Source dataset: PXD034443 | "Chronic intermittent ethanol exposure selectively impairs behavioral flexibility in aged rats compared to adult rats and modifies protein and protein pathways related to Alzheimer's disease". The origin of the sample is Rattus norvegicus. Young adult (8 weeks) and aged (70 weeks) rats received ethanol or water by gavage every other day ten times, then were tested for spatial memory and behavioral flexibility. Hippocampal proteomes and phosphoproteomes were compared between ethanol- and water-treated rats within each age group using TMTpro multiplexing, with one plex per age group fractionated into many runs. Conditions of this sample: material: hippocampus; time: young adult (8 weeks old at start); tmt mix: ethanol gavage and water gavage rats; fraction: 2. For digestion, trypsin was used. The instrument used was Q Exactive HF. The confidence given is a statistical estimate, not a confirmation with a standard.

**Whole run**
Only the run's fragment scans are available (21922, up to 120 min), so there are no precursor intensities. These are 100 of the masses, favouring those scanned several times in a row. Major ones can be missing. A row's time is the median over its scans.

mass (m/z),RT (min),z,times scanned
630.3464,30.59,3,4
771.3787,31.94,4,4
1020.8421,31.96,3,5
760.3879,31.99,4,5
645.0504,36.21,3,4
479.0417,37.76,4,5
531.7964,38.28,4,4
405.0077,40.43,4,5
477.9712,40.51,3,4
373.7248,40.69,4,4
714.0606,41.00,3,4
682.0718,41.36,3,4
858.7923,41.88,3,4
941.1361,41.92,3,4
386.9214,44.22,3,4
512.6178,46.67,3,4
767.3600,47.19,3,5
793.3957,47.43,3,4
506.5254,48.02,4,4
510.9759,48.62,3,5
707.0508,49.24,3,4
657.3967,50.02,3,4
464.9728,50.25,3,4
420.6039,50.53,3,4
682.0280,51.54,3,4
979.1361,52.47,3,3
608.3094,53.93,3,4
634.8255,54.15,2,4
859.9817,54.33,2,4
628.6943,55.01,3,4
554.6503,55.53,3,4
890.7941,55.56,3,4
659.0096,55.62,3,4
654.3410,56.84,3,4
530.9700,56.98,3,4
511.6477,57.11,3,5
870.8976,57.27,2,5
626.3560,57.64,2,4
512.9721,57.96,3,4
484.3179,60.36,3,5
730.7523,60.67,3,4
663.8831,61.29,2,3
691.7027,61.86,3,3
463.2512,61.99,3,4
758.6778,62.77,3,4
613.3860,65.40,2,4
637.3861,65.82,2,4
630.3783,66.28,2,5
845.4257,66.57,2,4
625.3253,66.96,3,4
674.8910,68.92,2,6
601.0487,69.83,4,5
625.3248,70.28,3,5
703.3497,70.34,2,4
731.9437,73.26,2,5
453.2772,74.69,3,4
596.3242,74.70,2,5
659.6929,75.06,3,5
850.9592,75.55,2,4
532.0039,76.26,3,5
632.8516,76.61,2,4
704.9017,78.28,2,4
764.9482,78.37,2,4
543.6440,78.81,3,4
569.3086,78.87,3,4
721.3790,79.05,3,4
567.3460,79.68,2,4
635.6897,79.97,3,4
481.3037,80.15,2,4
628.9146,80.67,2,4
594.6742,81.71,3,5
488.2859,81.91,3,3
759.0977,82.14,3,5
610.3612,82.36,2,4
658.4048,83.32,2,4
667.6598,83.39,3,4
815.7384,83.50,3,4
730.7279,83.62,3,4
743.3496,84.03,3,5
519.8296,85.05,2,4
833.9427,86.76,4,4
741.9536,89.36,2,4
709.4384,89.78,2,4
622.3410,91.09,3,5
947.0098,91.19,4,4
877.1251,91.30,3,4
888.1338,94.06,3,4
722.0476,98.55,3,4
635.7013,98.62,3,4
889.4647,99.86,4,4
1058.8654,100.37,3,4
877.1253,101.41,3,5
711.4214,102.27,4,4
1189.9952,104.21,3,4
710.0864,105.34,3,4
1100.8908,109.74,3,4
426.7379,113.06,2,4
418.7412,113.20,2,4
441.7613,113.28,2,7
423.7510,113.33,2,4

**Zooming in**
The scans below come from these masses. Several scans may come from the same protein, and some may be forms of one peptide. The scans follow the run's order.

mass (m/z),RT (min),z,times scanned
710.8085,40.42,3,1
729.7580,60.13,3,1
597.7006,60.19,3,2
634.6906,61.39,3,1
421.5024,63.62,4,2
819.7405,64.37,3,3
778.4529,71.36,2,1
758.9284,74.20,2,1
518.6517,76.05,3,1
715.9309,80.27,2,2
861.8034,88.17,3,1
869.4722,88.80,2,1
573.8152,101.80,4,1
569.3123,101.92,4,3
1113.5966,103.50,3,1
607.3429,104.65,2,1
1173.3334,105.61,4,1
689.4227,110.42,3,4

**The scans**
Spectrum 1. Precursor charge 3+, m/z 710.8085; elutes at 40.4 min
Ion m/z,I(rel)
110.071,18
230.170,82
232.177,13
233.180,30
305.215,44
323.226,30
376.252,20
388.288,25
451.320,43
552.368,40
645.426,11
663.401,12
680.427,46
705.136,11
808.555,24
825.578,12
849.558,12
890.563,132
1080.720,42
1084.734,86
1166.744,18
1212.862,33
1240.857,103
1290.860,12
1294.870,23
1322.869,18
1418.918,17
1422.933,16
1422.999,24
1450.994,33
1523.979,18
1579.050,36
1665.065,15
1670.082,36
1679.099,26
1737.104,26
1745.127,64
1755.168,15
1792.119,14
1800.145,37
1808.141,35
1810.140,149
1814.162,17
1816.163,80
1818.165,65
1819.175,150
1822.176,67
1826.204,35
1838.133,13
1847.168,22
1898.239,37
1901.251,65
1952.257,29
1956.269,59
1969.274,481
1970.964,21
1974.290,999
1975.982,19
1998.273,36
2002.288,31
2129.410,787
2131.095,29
Potential peptides: {"[TMTpro]-AK[TMTpro]K[TMTpro]PIQTK[TMTpro]": 0.90}
Source protein: Formin-like 1 (Fmnl1, A0A8I5ZYX6)
Peak identities:
* 305.215 = cleaved tag
* 376.252 = b1
* 451.320 = y1
* 552.368 = y2
* 663.401 = y3-NH3
* 680.427 = y3
* 705.136 = prec-NH3+++
* 808.555 = b2
* 890.563 = y5
* 1212.862 = a3
* 1240.857 = b3
* 1322.869 = y6
* 1422.999 = a5
* 1450.994 = b5
* 1579.050 = b6
* 1755.168 = y7

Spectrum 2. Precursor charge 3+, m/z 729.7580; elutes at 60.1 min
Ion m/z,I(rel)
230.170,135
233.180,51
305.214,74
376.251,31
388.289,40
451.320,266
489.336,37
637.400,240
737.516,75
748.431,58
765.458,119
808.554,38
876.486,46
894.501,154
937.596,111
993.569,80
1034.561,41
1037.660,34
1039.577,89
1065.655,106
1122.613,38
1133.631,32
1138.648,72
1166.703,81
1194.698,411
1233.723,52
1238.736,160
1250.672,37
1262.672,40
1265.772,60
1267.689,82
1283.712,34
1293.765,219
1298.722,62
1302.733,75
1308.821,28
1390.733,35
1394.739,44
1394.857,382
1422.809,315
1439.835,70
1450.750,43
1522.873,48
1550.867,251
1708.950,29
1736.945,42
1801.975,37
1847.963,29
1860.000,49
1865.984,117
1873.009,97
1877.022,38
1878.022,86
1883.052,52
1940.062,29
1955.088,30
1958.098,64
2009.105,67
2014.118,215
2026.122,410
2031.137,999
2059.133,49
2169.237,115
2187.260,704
Potential peptides: {"[TMTpro]-K[TMTpro]AEQEVEQWK[TMTpro]": 0.99}
Source protein: Formin-like 1 (Fmnl1, A0A8I5ZYX6)
Peak identities:
* 305.214 = cleaved tag
* 451.320 = y1
* 637.400 = y2
* 737.516 = b1
* 748.431 = y3-NH3
* 765.458 = y3
* 808.554 = b2
* 876.486 = y4-H2O
* 894.501 = y4
* 937.596 = b3
* 993.569 = y5
* 1037.660 = a4
* 1065.655 = b4
* 1122.613 = y6
* 1166.703 = a5
* 1194.698 = b5
* 1250.672 = y7
* 1265.772 = a6
* 1293.765 = b6
* 1422.809 = b7
* 1450.750 = y9
* 1522.873 = a8
* 1550.867 = b8
* 1708.950 = a9
* 1736.945 = b9
* 2187.260 = prec

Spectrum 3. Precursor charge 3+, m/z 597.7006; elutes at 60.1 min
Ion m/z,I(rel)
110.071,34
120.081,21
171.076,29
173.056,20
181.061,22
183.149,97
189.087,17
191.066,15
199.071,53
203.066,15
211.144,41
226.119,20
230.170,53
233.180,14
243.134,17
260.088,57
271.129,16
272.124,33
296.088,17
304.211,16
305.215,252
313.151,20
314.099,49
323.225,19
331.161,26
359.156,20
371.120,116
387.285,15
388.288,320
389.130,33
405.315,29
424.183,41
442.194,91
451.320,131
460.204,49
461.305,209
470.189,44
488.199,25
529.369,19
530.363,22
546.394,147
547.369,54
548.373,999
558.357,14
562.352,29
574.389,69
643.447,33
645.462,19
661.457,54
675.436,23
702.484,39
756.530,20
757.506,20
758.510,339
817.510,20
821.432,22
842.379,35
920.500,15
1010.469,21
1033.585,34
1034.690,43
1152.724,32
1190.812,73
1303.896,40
Potential peptides: none found

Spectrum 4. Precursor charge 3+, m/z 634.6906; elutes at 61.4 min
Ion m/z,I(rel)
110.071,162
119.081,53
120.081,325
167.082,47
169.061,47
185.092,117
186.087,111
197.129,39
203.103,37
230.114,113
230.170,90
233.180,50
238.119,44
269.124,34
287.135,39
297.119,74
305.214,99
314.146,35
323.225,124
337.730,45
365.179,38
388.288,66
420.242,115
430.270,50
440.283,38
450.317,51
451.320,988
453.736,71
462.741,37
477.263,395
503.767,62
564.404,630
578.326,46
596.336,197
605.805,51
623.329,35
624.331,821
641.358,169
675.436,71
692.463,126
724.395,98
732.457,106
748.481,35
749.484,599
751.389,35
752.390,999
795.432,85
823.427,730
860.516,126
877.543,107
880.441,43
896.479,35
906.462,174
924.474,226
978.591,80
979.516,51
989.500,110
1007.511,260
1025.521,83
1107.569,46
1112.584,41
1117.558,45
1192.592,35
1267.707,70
Potential peptides: {"[TMTpro]-DGFQATTQGQLK[TMTpro]": 0.99}
Source protein: Dedicator of cyto-kinesis 1 (Dock1, A0ABK0LYE1)
Peak identities:
* 120.081 = imm. F
* 185.092 = TT-H2O internal
* 186.087 = QG internal
* 203.103 = TT internal
* 230.114 = TQ internal
* 269.124 = TQG-H2O internal
* 287.135 = TQG internal
* 305.214 = cleaved tag
* 314.146 = QGQ internal
* 420.242 = b1
* 451.320 = y1
* 477.263 = b2
* 564.404 = y2
* 596.336 = a3
* 624.331 = b3
* 675.436 = y3-NH3
* 692.463 = y3
* 724.395 = a4
* 732.457 = y4-NH3
* 749.484 = y4
* 752.390 = b4
* 795.432 = a5
* 823.427 = b5
* 860.516 = y5-NH3
* 877.543 = y5
* 896.479 = a6
* 906.462 = b6-H2O
* 924.474 = b6
* 978.591 = y6
* 1007.511 = b7-H2O
* 1025.521 = b7
* 1192.592 = b9-H2O

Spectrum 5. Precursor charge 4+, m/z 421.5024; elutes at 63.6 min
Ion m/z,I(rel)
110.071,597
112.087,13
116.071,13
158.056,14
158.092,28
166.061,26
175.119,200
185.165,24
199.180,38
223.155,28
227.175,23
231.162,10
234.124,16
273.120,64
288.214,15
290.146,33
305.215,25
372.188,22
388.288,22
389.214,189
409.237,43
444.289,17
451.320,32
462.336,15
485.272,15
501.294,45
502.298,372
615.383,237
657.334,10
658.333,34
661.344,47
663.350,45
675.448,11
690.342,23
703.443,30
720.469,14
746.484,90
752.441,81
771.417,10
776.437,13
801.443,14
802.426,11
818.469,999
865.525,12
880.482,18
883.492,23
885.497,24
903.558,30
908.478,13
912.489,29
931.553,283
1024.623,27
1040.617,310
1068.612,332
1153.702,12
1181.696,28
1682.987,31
Potential peptides: {"[TMTpro]-RIEDIHLLVDR": 0.99}
Source protein: Autotaxin (Enpp2, Q64610)
Peak identities:
* 110.071 = imm. H
* 112.087 = imm. R-NH3
* 158.092 = y1-NH3
* 175.119 = y1
* 199.180 = LL-CO internal
* 227.175 = LL internal
* 231.162 = b1++
* 273.120 = y2-NH3
* 290.146 = y2
* 305.215 = cleaved tag
* 372.188 = y3-NH3
* 389.214 = y3
* 485.272 = y4-NH3
* 502.298 = y4
* 615.383 = y5
* 675.448 = a3
* 703.443 = b3
* 752.441 = y6
* 801.443 = b4-NH3
* 818.469 = b4
* 865.525 = y7
* 903.558 = a5
* 931.553 = b5
* 1040.617 = a6
* 1068.612 = b6
* 1153.702 = a7
* 1181.696 = b7
* 1682.987 = prec

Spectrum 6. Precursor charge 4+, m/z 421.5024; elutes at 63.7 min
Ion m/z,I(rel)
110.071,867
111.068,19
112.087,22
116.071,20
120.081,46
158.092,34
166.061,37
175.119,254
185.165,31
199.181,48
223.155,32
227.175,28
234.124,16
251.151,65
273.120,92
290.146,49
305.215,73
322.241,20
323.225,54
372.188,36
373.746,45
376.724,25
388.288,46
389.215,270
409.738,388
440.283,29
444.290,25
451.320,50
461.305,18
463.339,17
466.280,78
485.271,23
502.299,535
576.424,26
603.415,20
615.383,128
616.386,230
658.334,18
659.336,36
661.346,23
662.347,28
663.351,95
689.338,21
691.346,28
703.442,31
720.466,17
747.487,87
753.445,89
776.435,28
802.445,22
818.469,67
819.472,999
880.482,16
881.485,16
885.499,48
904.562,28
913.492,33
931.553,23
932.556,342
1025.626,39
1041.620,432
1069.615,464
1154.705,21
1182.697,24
Same precursor as scan 5 and at about the same time. Recurring here: scan 5's b3, b4, b5, y1, y2, y3, y4 and y5.
Potential peptides: {"[TMTpro]-RIEDIHLLVDR": 0.99}
Source protein: Autotaxin (Enpp2, Q64610)
Peak identities:
* 110.071 = imm. H
* 112.087 = imm. R-NH3
* 158.092 = y1-NH3
* 175.119 = y1
* 199.181 = LL-CO internal
* 223.155 = IH-CO internal
* 227.175 = LL internal
* 251.151 = IH internal
* 273.120 = y2-NH3
* 290.146 = y2
* 305.215 = cleaved tag
* 372.188 = y3-NH3
* 376.724 = y6++
* 389.215 = y3
* 409.738 = b4++
* 466.280 = b5++
* 485.271 = y4-NH3
* 502.299 = y4
* 615.383 = y5
* 703.442 = b3
* 818.469 = b4
* 931.553 = b5

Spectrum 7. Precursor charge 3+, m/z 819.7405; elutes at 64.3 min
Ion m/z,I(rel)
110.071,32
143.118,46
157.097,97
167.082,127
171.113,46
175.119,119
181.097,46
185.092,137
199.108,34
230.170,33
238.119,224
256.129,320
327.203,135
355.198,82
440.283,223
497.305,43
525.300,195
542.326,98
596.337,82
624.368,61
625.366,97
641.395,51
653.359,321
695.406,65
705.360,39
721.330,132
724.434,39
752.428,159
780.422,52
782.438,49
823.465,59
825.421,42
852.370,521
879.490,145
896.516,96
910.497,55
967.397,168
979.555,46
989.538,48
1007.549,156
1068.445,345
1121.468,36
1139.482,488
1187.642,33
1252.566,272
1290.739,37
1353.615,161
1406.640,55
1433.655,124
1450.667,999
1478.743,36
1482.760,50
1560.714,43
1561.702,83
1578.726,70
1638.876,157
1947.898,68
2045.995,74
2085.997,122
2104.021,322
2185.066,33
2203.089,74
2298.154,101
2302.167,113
Potential peptides: {"[TMTpro]-PSAVGYQPTLATDMGTMQER": 0.99}
Source protein: ATP synthase F(1) complex catalytic subunit beta, mitochondrial (Atp5f1b, P10719)
Peak identities:
* 143.118 = AV-CO internal
* 157.097 = VG internal
* 171.113 = AV internal
* 175.119 = y1
* 181.097 = PT-H2O internal
* 199.108 = PT internal
* 542.326 = b3-H2O
* 641.395 = b4-H2O
* 721.330 = y6
* 852.370 = y7
* 879.490 = b6
* 967.397 = y8
* 979.555 = a7
* 989.538 = b7-H2O
* 1007.549 = b7
* 1068.445 = y9
* 1121.468 = y10-H2O
* 1139.482 = y10
* 1187.642 = b9-H2O
* 1252.566 = y11
* 1353.615 = y12
* 1450.667 = y13
* 1560.714 = y14-H2O
* 1561.702 = y14-NH3
* 1578.726 = y14

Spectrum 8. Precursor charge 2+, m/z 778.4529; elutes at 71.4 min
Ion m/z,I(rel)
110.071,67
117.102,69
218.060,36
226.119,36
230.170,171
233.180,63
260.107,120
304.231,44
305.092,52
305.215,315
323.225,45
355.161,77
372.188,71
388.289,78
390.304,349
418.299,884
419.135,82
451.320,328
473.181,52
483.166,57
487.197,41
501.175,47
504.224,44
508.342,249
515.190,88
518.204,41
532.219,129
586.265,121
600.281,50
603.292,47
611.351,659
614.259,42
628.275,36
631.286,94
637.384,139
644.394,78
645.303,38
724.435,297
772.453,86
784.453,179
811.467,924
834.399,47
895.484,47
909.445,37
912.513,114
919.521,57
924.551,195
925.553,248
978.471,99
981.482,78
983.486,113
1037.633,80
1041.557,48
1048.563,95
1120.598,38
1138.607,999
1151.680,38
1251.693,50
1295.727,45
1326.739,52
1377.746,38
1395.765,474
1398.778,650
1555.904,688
Potential peptides: {"[TMTpro]-LPEQFEGK[TMTpro]": 0.99}
Source protein: Laminin subunit alpha 2 (Lama2, A0A8I5ZPP7)
Peak identities:
* 305.215 = cleaved tag
* 355.161 = PEQ internal
* 390.304 = a1
* 418.299 = b1
* 451.320 = y1
* 508.342 = y2
* 637.384 = y3
* 644.394 = b3
* 772.453 = b4
* 784.453 = y4
* 895.484 = y5-NH3
* 912.513 = y5
* 919.521 = b5
* 1041.557 = y6
* 1048.563 = b6
* 1120.598 = y7-H2O
* 1138.607 = y7
* 1555.904 = prec

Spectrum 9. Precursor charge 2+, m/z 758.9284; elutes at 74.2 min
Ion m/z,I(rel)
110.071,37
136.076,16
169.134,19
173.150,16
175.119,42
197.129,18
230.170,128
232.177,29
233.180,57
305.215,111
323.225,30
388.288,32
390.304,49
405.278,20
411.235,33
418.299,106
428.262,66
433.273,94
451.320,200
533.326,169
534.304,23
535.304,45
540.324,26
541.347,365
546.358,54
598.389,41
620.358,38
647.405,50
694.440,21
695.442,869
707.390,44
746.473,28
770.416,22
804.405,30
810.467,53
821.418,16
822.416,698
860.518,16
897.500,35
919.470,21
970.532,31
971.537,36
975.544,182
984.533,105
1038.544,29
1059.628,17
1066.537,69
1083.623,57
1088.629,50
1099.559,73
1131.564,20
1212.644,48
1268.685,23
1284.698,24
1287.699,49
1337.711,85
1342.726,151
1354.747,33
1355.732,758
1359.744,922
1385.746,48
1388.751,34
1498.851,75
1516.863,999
Potential peptides: {"[TMTpro]-LDSSDPFK[TMTpro]": 0.99}
Source protein: Epidermal growth factor receptor pathway substrate 15 (Eps15, A0A8I5YC99)
Peak identities:
* 305.215 = cleaved tag
* 390.304 = a1
* 418.299 = b1
* 451.320 = y1
* 533.326 = b2
* 598.389 = y2
* 620.358 = b3
* 695.442 = y3
* 707.390 = b4
* 804.405 = b5-H2O
* 810.467 = y4
* 822.416 = b5
* 897.500 = y5
* 919.470 = b6
* 984.533 = y6
* 1038.544 = a7
* 1066.537 = b7
* 1099.559 = y7

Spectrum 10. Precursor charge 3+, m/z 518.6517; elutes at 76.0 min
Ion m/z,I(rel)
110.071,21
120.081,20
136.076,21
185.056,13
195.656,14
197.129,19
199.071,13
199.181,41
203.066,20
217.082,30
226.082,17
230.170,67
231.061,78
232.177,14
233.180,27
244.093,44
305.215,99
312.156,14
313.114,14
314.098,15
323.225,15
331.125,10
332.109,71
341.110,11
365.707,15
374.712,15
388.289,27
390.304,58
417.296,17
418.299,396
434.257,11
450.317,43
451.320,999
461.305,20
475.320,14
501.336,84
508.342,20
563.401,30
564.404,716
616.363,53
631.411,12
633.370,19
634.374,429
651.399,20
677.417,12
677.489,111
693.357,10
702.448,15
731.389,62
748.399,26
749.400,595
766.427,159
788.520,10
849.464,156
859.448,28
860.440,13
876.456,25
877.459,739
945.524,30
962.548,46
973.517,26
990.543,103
Potential peptides: {"[TMTpro]-LTDDQLIK[TMTpro]": 0.99}
Source protein: Endoplasmic reticulum lectin (Erlec1, A6JQD3)
Peak identities:
* 199.071 = TD-H2O internal
* 203.066 = DD-CO internal
* 217.082 = TD internal
* 231.061 = DD internal
* 244.093 = DQ internal
* 305.215 = cleaved tag
* 314.098 = TDD-H2O internal
* 332.109 = TDD internal
* 390.304 = a1
* 418.299 = b1
* 451.320 = y1
* 501.336 = b2-H2O
* 564.404 = y2
* 616.363 = b3-H2O
* 634.374 = b3
* 677.489 = y3
* 731.389 = b4-H2O
* 749.400 = b4
* 788.520 = y4-NH3
* 849.464 = a5
* 859.448 = b5-H2O
* 860.440 = b5-NH3
* 877.459 = b5
* 962.548 = a6
* 973.517 = b6-NH3
* 990.543 = b6

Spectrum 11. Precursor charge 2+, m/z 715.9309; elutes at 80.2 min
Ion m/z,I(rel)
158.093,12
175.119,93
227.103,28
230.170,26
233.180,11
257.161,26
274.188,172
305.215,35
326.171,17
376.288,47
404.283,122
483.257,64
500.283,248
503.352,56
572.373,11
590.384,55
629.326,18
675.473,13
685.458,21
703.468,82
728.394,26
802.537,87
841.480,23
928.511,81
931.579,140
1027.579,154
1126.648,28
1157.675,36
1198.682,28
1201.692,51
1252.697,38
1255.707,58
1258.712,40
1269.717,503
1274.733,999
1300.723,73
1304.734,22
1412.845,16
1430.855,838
Potential peptides: {"[TMTpro]-VVSLVEPEVR": 0.99}
Source protein: NT-3 growth factor receptor (Ntrk3, Q03351)
Peak identities:
* 158.093 = y1-NH3
* 175.119 = y1
* 257.161 = y2-NH3
* 274.188 = y2
* 305.215 = cleaved tag
* 326.171 = VEP internal
* 376.288 = a1
* 404.283 = b1
* 483.257 = y4-NH3
* 500.283 = y4
* 503.352 = b2
* 572.373 = b3-H2O
* 590.384 = b3
* 629.326 = y5
* 675.473 = a4
* 685.458 = b4-H2O
* 703.468 = b4
* 728.394 = y6
* 802.537 = b5
* 841.480 = y7
* 928.511 = y8
* 931.579 = b6
* 1027.579 = y9
* 1157.675 = b8
* 1430.855 = prec

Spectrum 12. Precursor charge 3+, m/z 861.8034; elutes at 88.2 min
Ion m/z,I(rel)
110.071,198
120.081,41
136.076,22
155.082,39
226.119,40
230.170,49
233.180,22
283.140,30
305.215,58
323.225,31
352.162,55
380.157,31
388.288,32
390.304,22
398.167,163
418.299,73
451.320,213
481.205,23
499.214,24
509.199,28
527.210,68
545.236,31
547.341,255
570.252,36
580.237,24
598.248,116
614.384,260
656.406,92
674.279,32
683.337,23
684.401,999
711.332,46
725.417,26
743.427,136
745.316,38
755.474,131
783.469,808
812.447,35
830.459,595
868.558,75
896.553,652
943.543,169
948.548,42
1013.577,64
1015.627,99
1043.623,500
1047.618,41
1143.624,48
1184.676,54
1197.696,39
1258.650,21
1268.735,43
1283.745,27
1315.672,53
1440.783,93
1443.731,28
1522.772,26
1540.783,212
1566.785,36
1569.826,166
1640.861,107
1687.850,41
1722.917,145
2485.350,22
Potential peptides: {"[TMTpro]-LEHVIFPGAGDEAISEYK[TMTpro]": 0.99}
Source protein: Dedicator of cyto-kinesis 1 (Dock1, A0ABK0LYE1)
Peak identities:
* 110.071 = imm. H
* 120.081 = imm. F
* 136.076 = imm. Y
* 155.082 = PG internal
* 226.119 = PGA internal
* 283.140 = PGAG internal
* 305.215 = cleaved tag
* 390.304 = a1
* 398.167 = PGAGD internal
* 418.299 = b1
* 451.320 = y1
* 527.210 = PGAGDE internal
* 547.341 = b2
* 614.384 = y2
* 656.406 = a3
* 684.401 = b3
* 725.417 = y3-H2O
* 743.427 = y3
* 755.474 = a4
* 783.469 = b4
* 812.447 = y4-H2O
* 830.459 = y4
* 868.558 = a5
* 896.553 = b5
* 943.543 = y5
* 1015.627 = a6
* 1043.623 = b6
* 1143.624 = y7
* 1197.696 = b8
* 1258.650 = y8
* 1268.735 = b9
* 1315.672 = y9
* 1440.783 = b11
* 1443.731 = y11
* 1522.772 = y12-H2O
* 1540.783 = y12
* 1569.826 = b12
* 1640.861 = b13
* 1687.850 = y13

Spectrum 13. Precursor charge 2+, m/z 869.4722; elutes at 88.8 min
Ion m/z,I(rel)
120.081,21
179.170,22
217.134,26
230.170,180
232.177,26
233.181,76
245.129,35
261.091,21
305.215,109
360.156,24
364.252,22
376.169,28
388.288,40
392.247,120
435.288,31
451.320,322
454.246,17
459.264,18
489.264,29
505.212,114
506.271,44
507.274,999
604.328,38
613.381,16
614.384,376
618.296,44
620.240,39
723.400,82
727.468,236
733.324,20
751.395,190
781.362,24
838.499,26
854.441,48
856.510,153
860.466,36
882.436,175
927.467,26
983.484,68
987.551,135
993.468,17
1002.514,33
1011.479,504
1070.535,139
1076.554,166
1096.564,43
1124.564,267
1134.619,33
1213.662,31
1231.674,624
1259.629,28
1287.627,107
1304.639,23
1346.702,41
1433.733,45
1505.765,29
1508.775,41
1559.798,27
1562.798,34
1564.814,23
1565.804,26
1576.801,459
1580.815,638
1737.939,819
Potential peptides: {"[TMTpro]-SDPFMEIYK[TMTpro]": 0.99}
Source protein: Copine-6 (Cpne6, A6KH05)
Peak identities:
* 120.081 = imm. F
* 217.134 = PF-CO internal
* 245.129 = PF internal
* 261.091 = ME internal
* 305.215 = cleaved tag
* 360.156 = DPF internal
* 364.252 = a1
* 376.169 = PFM internal
* 392.247 = b1
* 451.320 = y1
* 489.264 = b2-H2O
* 505.212 = PFME internal
* 507.274 = b2
* 604.328 = b3
* 614.384 = y2
* 618.296 = PFMEI internal
* 723.400 = a4
* 727.468 = y3
* 751.395 = b4
* 781.362 = PFMEIY internal
* 838.499 = y4-H2O
* 854.441 = a5
* 856.510 = y4
* 860.466 = prec-H2O++
* 882.436 = b5
* 983.484 = a6
* 987.551 = y5
* 993.468 = b6-H2O
* 1011.479 = b6
* 1096.564 = a7
* 1124.564 = b7
* 1134.619 = y6
* 1213.662 = y7-H2O
* 1231.674 = y7
* 1259.629 = a8
* 1287.627 = b8
* 1346.702 = y8
* 1737.939 = prec

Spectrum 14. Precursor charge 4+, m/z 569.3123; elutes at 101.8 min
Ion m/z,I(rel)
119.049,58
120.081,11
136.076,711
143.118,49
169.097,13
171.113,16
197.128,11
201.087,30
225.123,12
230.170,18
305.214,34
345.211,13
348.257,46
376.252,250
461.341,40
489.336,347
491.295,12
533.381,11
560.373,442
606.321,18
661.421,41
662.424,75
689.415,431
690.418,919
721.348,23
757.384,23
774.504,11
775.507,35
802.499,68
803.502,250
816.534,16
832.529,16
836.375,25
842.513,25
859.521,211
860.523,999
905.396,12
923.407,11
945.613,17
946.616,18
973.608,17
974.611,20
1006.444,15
Potential peptides: {"[TMTpro]-AIAELGIYPAVDPLDS[Dehydrated]TSR": 0.10, "[TMTpro]-AIAELGIYPAVDPLDSTS[Dehydrated]R": 0.10, "[TMTpro]-AIAELGIYPAVDPLDST[Dehydrated]SR": 0.10}
Positional isomers that this scan does not fully resolve.
Source protein: ATP synthase F(1) complex catalytic subunit beta, mitochondrial (Atp5f1b, P10719), if the peptide is right
Peak identities (first sequence):
* 136.076 = imm. Y
* 143.118 = LG-CO internal
* 169.097 = PA internal
* 171.113 = LG internal
* 201.087 = AE internal
* 305.214 = cleaved tag
* 348.257 = a1
* 376.252 = b1
* 461.341 = a2
* 489.336 = b2
* 560.373 = b3
* 661.421 = a4
* 689.415 = b4
* 757.384 = y7
* 774.504 = a5
* 802.499 = b5
* 859.521 = b6

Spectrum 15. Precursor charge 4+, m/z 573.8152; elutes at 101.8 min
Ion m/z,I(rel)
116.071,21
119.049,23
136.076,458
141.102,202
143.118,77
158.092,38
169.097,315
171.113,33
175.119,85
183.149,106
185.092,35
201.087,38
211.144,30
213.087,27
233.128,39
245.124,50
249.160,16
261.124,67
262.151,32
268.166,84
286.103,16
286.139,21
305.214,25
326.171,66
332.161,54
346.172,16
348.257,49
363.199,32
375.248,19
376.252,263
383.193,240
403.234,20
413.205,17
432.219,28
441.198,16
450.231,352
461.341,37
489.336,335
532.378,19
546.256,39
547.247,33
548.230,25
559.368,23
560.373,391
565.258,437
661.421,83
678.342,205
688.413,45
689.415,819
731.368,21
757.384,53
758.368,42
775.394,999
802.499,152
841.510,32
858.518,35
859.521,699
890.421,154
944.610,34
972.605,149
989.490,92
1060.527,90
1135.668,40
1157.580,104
Potential peptides: {"[TMTpro]-AIAELGIYPAVDPLDSTSR": 0.99}
Source protein: ATP synthase F(1) complex catalytic subunit beta, mitochondrial (Atp5f1b, P10719)
Peak identities:
* 136.076 = imm. Y
* 141.102 = PA-CO internal
* 143.118 = LG-CO internal
* 158.092 = y1-NH3
* 169.097 = PA internal
* 171.113 = LG internal
* 175.119 = y1
* 183.149 = PL-CO internal
* 185.092 = DP-CO internal
* 201.087 = AE internal
* 211.144 = PL internal
* 213.087 = DP internal
* 233.128 = YP-CO internal
* 245.124 = y2-NH3
* 261.124 = YP internal
* 262.151 = y2
* 268.166 = PAV internal
* 286.139 = AVD internal
* 305.214 = cleaved tag
* 326.171 = DPL internal
* 332.161 = YPA internal
* 346.172 = y3-NH3
* 348.257 = a1
* 363.199 = y3
* 376.252 = b1
* 383.193 = PAVD internal
* 413.205 = PLDS internal
* 432.219 = y4-H2O
* 441.198 = DPLD internal
* 450.231 = y4
* 461.341 = a2
* 489.336 = b2
* 532.378 = a3
* 547.247 = y5-H2O
* 548.230 = y5-NH3
* 560.373 = b3
* 565.258 = y5
* 661.421 = a4
* 678.342 = y6
* 689.415 = b4
* 757.384 = y7-H2O
* 758.368 = y7-NH3
* 775.394 = y7
* 802.499 = b5
* 841.510 = b6-H2O
* 859.521 = b6
* 890.421 = y8
* 944.610 = a7
* 972.605 = b7
* 989.490 = y9
* 1060.527 = y10
* 1135.668 = b8
* 1157.580 = y11

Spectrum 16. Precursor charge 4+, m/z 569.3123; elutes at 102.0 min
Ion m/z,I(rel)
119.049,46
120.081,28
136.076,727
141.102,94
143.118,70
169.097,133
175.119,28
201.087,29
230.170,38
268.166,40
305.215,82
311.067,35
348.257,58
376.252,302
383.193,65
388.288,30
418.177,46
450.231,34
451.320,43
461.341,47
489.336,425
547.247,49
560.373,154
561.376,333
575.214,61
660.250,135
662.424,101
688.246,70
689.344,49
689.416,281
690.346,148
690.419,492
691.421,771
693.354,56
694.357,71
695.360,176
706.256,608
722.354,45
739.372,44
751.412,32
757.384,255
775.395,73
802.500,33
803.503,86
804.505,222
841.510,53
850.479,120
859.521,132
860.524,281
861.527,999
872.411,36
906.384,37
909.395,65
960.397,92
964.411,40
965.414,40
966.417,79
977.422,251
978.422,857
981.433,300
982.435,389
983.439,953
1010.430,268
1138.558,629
Compared with scan 15, the neutral mass is about 18.01 Da lighter. The peaks in common include that scan's b1, b2, b3, b4, b5, b6, y1 and y4. Moved by the same mass: scan 15's y5 to 547.247, y7 to 757.384, y8 to 872.411.
Potential peptides: {"[TMTpro]-AIAELGIYPAVDPLD[Dehydrated]STSR": 0.55, "[TMTpro]-AIAELGIYPAVDPLDSTS[Dehydrated]R": 0.10, "[TMTpro]-AIAELGIYPAVDPLDS[Dehydrated]TSR": 0.10, "[TMTpro]-AIAELGIYPAVDPLDST[Dehydrated]SR": 0.10}
Positional isomers that this scan does not fully resolve.
Source protein: ATP synthase F(1) complex catalytic subunit beta, mitochondrial (Atp5f1b, P10719)
Peak identities (first sequence):
* 136.076 = imm. Y
* 175.119 = y1
* 268.166 = PAV internal
* 305.215 = cleaved tag
* 348.257 = a1
* 376.252 = b1
* 383.193 = PAVD internal
* 450.231 = y4
* 461.341 = a2
* 489.336 = b2
* 547.247 = y5
* 560.373 = b3
* 689.416 = b4
* 739.372 = y7-H2O
* 757.384 = y7
* 802.500 = b5
* 841.510 = b6-H2O
* 859.521 = b6
* 872.411 = y8

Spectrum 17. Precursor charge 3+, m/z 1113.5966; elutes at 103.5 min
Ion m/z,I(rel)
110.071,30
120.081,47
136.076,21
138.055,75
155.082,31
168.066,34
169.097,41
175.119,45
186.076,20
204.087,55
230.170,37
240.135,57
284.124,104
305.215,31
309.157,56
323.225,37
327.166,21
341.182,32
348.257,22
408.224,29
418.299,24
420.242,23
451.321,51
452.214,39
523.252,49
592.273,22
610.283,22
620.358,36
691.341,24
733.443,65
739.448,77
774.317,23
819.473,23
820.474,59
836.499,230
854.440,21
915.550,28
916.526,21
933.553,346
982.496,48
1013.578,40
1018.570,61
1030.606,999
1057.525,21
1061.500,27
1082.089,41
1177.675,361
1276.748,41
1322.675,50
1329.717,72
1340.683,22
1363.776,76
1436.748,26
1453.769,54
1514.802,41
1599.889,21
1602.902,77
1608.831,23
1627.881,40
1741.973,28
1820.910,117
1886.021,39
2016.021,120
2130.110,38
Potential peptides: {"SLSALQGAGGSAGPSVLPGEPAASVFPPPPGPLLSR": 0.90}
Source protein: Neuronal pentraxin receptor (Nptxr, O35764)
Peak identities:
* 120.081 = imm. F
* 155.082 = GP internal
* 169.097 = PA internal
* 175.119 = y1
* 240.135 = PAA internal
* 284.124 = PGE internal
* 327.166 = PAAS internal
* 341.182 = b4-H2O
* 452.214 = PGEPA internal
* 523.252 = PGEPAA internal
* 739.448 = y7
* 819.473 = y8-NH3
* 836.499 = y8
* 915.550 = y9-H2O
* 916.526 = y9-NH3
* 933.553 = y9
* 982.496 = b12-H2O
* 1013.578 = y10-NH3
* 1030.606 = y10
* 1057.525 = b13
* 1177.675 = y11
* 1276.748 = y12
* 1322.675 = b16-H2O
* 1340.683 = b16
* 1363.776 = y13
* 1436.748 = b17-NH3
* 1453.769 = b17
* 1602.902 = y16
* 1886.021 = y19

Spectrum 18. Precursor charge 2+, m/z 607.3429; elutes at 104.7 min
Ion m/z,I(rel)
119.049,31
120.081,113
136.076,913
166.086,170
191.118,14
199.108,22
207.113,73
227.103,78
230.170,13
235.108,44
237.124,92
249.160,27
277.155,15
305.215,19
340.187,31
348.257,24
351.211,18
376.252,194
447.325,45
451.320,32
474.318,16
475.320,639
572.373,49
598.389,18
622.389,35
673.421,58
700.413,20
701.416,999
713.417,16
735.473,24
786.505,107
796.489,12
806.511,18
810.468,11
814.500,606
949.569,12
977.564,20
Potential peptides: {"[TMTpro]-AVPELYAF": 0.99}
Source protein: Neuronal pentraxin receptor (Nptxr, O35764)
Peak identities:
* 120.081 = imm. F
* 136.076 = imm. Y
* 166.086 = y1
* 199.108 = PE-CO internal
* 207.113 = YA-CO internal
* 227.103 = PE internal
* 235.108 = YA internal
* 237.124 = y2
* 249.160 = LY-CO internal
* 277.155 = LY internal
* 305.215 = cleaved tag
* 340.187 = PEL internal
* 348.257 = a1
* 376.252 = b1
* 447.325 = a2
* 475.320 = b2
* 572.373 = b3
* 673.421 = a4
* 701.416 = b4
* 786.505 = a5
* 796.489 = b5-H2O
* 814.500 = b5
* 949.569 = a6
* 977.564 = b6

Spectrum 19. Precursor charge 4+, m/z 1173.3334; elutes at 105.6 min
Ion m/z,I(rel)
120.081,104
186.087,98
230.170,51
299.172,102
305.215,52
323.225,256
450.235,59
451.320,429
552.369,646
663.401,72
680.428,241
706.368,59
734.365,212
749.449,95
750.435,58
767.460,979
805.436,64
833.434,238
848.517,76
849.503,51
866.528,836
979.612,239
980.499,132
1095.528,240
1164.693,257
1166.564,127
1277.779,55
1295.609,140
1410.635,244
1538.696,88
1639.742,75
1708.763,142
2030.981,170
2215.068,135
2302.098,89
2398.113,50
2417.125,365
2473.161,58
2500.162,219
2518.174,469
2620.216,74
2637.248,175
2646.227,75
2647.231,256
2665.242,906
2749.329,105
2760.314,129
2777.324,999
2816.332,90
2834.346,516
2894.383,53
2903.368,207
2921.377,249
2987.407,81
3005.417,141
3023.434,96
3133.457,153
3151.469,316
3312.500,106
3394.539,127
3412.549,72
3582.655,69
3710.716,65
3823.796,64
Potential peptides: {"[TMTpro]-Q[Ammonia-loss]PLQFHVFDAEDGATSPSSDTFLGSTEC[Carbamidomethyl]TLGQIVSQTK[TMTpro]": 0.15, "[TMTpro]-QPLQ[Ammonia-loss]FHVFDAEDGATSPSSDTFLGSTEC[Carbamidomethyl]TLGQIVSQTK[TMTpro]": 0.15}
Positional isomers that this scan does not fully resolve.
Source protein: Copine-6 (Cpne6, A6KH05), if the peptide is right
Peak identities (first sequence):
* 120.081 = imm. F
* 186.087 = GQ internal
* 299.172 = LGQ internal
* 305.215 = cleaved tag
* 451.320 = y1
* 552.369 = y2
* 663.401 = y3-NH3
* 680.428 = y3
* 749.449 = y4-H2O
* 750.435 = y4-NH3
* 767.460 = y4
* 848.517 = y5-H2O
* 849.503 = y5-NH3
* 866.528 = y5
* 979.612 = y6
* 1164.693 = y8
* 1277.779 = y9
* 2030.981 = b16
* 2215.068 = b18
* 2302.098 = b19
* 2417.125 = b20
* 2500.162 = b21-H2O
* 2518.174 = b21
* 2637.248 = a22
* 2647.231 = b22-H2O
* 2665.242 = b22
* 2760.314 = b23-H2O
* 3005.417 = b26-H2O
* 3023.434 = b26
* 3312.500 = b28

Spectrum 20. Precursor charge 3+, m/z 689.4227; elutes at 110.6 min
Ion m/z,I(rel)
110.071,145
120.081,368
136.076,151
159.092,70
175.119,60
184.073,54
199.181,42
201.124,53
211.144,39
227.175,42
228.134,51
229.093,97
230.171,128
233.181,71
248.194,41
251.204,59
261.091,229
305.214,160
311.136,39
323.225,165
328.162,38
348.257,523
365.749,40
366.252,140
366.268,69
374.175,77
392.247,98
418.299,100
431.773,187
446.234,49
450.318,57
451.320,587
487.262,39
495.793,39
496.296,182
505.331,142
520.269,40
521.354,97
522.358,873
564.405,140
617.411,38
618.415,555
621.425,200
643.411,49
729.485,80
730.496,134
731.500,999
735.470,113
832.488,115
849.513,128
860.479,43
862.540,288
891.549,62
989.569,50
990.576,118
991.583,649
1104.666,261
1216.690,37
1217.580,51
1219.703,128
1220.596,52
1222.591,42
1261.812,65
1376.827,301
Potential peptides: {"[TMTpro]-TVLIMELINNVAK[TMTpro]": 0.99}
Source protein: ATP synthase F(1) complex catalytic subunit beta, mitochondrial (Atp5f1b, P10719)
Peak identities:
* 199.181 = LI-CO internal
* 227.175 = LI internal
* 228.134 = IN internal
* 229.093 = NN internal
* 261.091 = ME internal
* 305.214 = cleaved tag
* 328.162 = NNV internal
* 374.175 = IME internal
* 451.320 = y1
* 487.262 = LIME internal
* 505.331 = b2
* 522.358 = y2
* 618.415 = b3
* 621.425 = y3
* 731.500 = b4
* 735.470 = y4
* 832.488 = y5-NH3
* 849.513 = y5
* 862.540 = b5
* 991.583 = b6
* 1104.666 = b7

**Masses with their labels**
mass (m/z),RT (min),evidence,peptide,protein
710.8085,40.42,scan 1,[TMTpro]-AK[TMTpro]K[TMTpro]PIQTK[TMTpro],Fmnl1
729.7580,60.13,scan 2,[TMTpro]-K[TMTpro]AEQEVEQWK[TMTpro],Fmnl1
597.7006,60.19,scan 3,unknown,-
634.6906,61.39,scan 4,[TMTpro]-DGFQATTQGQLK[TMTpro],Dock1
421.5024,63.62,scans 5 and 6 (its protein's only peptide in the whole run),[TMTpro]-RIEDIHLLVDR,Enpp2 (rests on one peptide)
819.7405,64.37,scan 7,[TMTpro]-PSAVGYQPTLATDMGTMQER,Atp5f1b
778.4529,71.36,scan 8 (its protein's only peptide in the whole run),[TMTpro]-LPEQFEGK[TMTpro],Lama2 (rests on one peptide)
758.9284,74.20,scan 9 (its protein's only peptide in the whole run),[TMTpro]-LDSSDPFK[TMTpro],Eps15 (rests on one peptide)
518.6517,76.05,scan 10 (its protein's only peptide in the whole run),[TMTpro]-LTDDQLIK[TMTpro],Erlec1 (rests on one peptide)
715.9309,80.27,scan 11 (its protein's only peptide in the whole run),[TMTpro]-VVSLVEPEVR,Ntrk3 (rests on one peptide)
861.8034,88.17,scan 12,[TMTpro]-LEHVIFPGAGDEAISEYK[TMTpro],Dock1
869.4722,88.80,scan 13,[TMTpro]-SDPFMEIYK[TMTpro],Cpne6
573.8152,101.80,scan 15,[TMTpro]-AIAELGIYPAVDPLDSTSR,Atp5f1b
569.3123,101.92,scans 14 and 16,[TMTpro]-AIAELGIYPAVDPLD[Dehydrated]STSR (site uncertain),Atp5f1b
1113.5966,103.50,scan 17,SLSALQGAGGSAGPSVLPGEPAASVFPPPPGPLLSR,Nptxr
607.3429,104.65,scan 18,[TMTpro]-AVPELYAF,Nptxr
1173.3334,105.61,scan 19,[TMTpro]-Q[Ammonia-loss]PLQFHVFDAEDGATSPSSDTFLGSTEC[Carbamidomethyl]TLGQIVSQTK[TMTpro] (only a guess),"Cpne6, if the peptide is right"
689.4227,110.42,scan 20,[TMTpro]-TVLIMELINNVAK[TMTpro],Atp5f1b

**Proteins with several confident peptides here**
- Scans 1 and 2: 2 peptides of Formin-like 1 (Fmnl1, A0A8I5ZYX6). These scans cover residues 634-641 and 1001-1010 of its 1097 residues.
- Scans 4 and 12: 2 peptides of Dedicator of cyto-kinesis 1 (Dock1, A0ABK0LYE1). These scans cover residues 483-500 and 1283-1294 of its 1885 residues.
- Scans 7, 15, 16 and 20: 3 peptides of ATP synthase F(1) complex catalytic subunit beta, mitochondrial (Atp5f1b, P10719). These scans cover residues 213-225, 326-345 and 388-406 of its 529 residues. Scan 14 may belong here too.
- Scans 17 and 18: 2 peptides of Neuronal pentraxin receptor (Nptxr, O35764). These scans cover residues 57-92 and 306-313 of its 494 residues.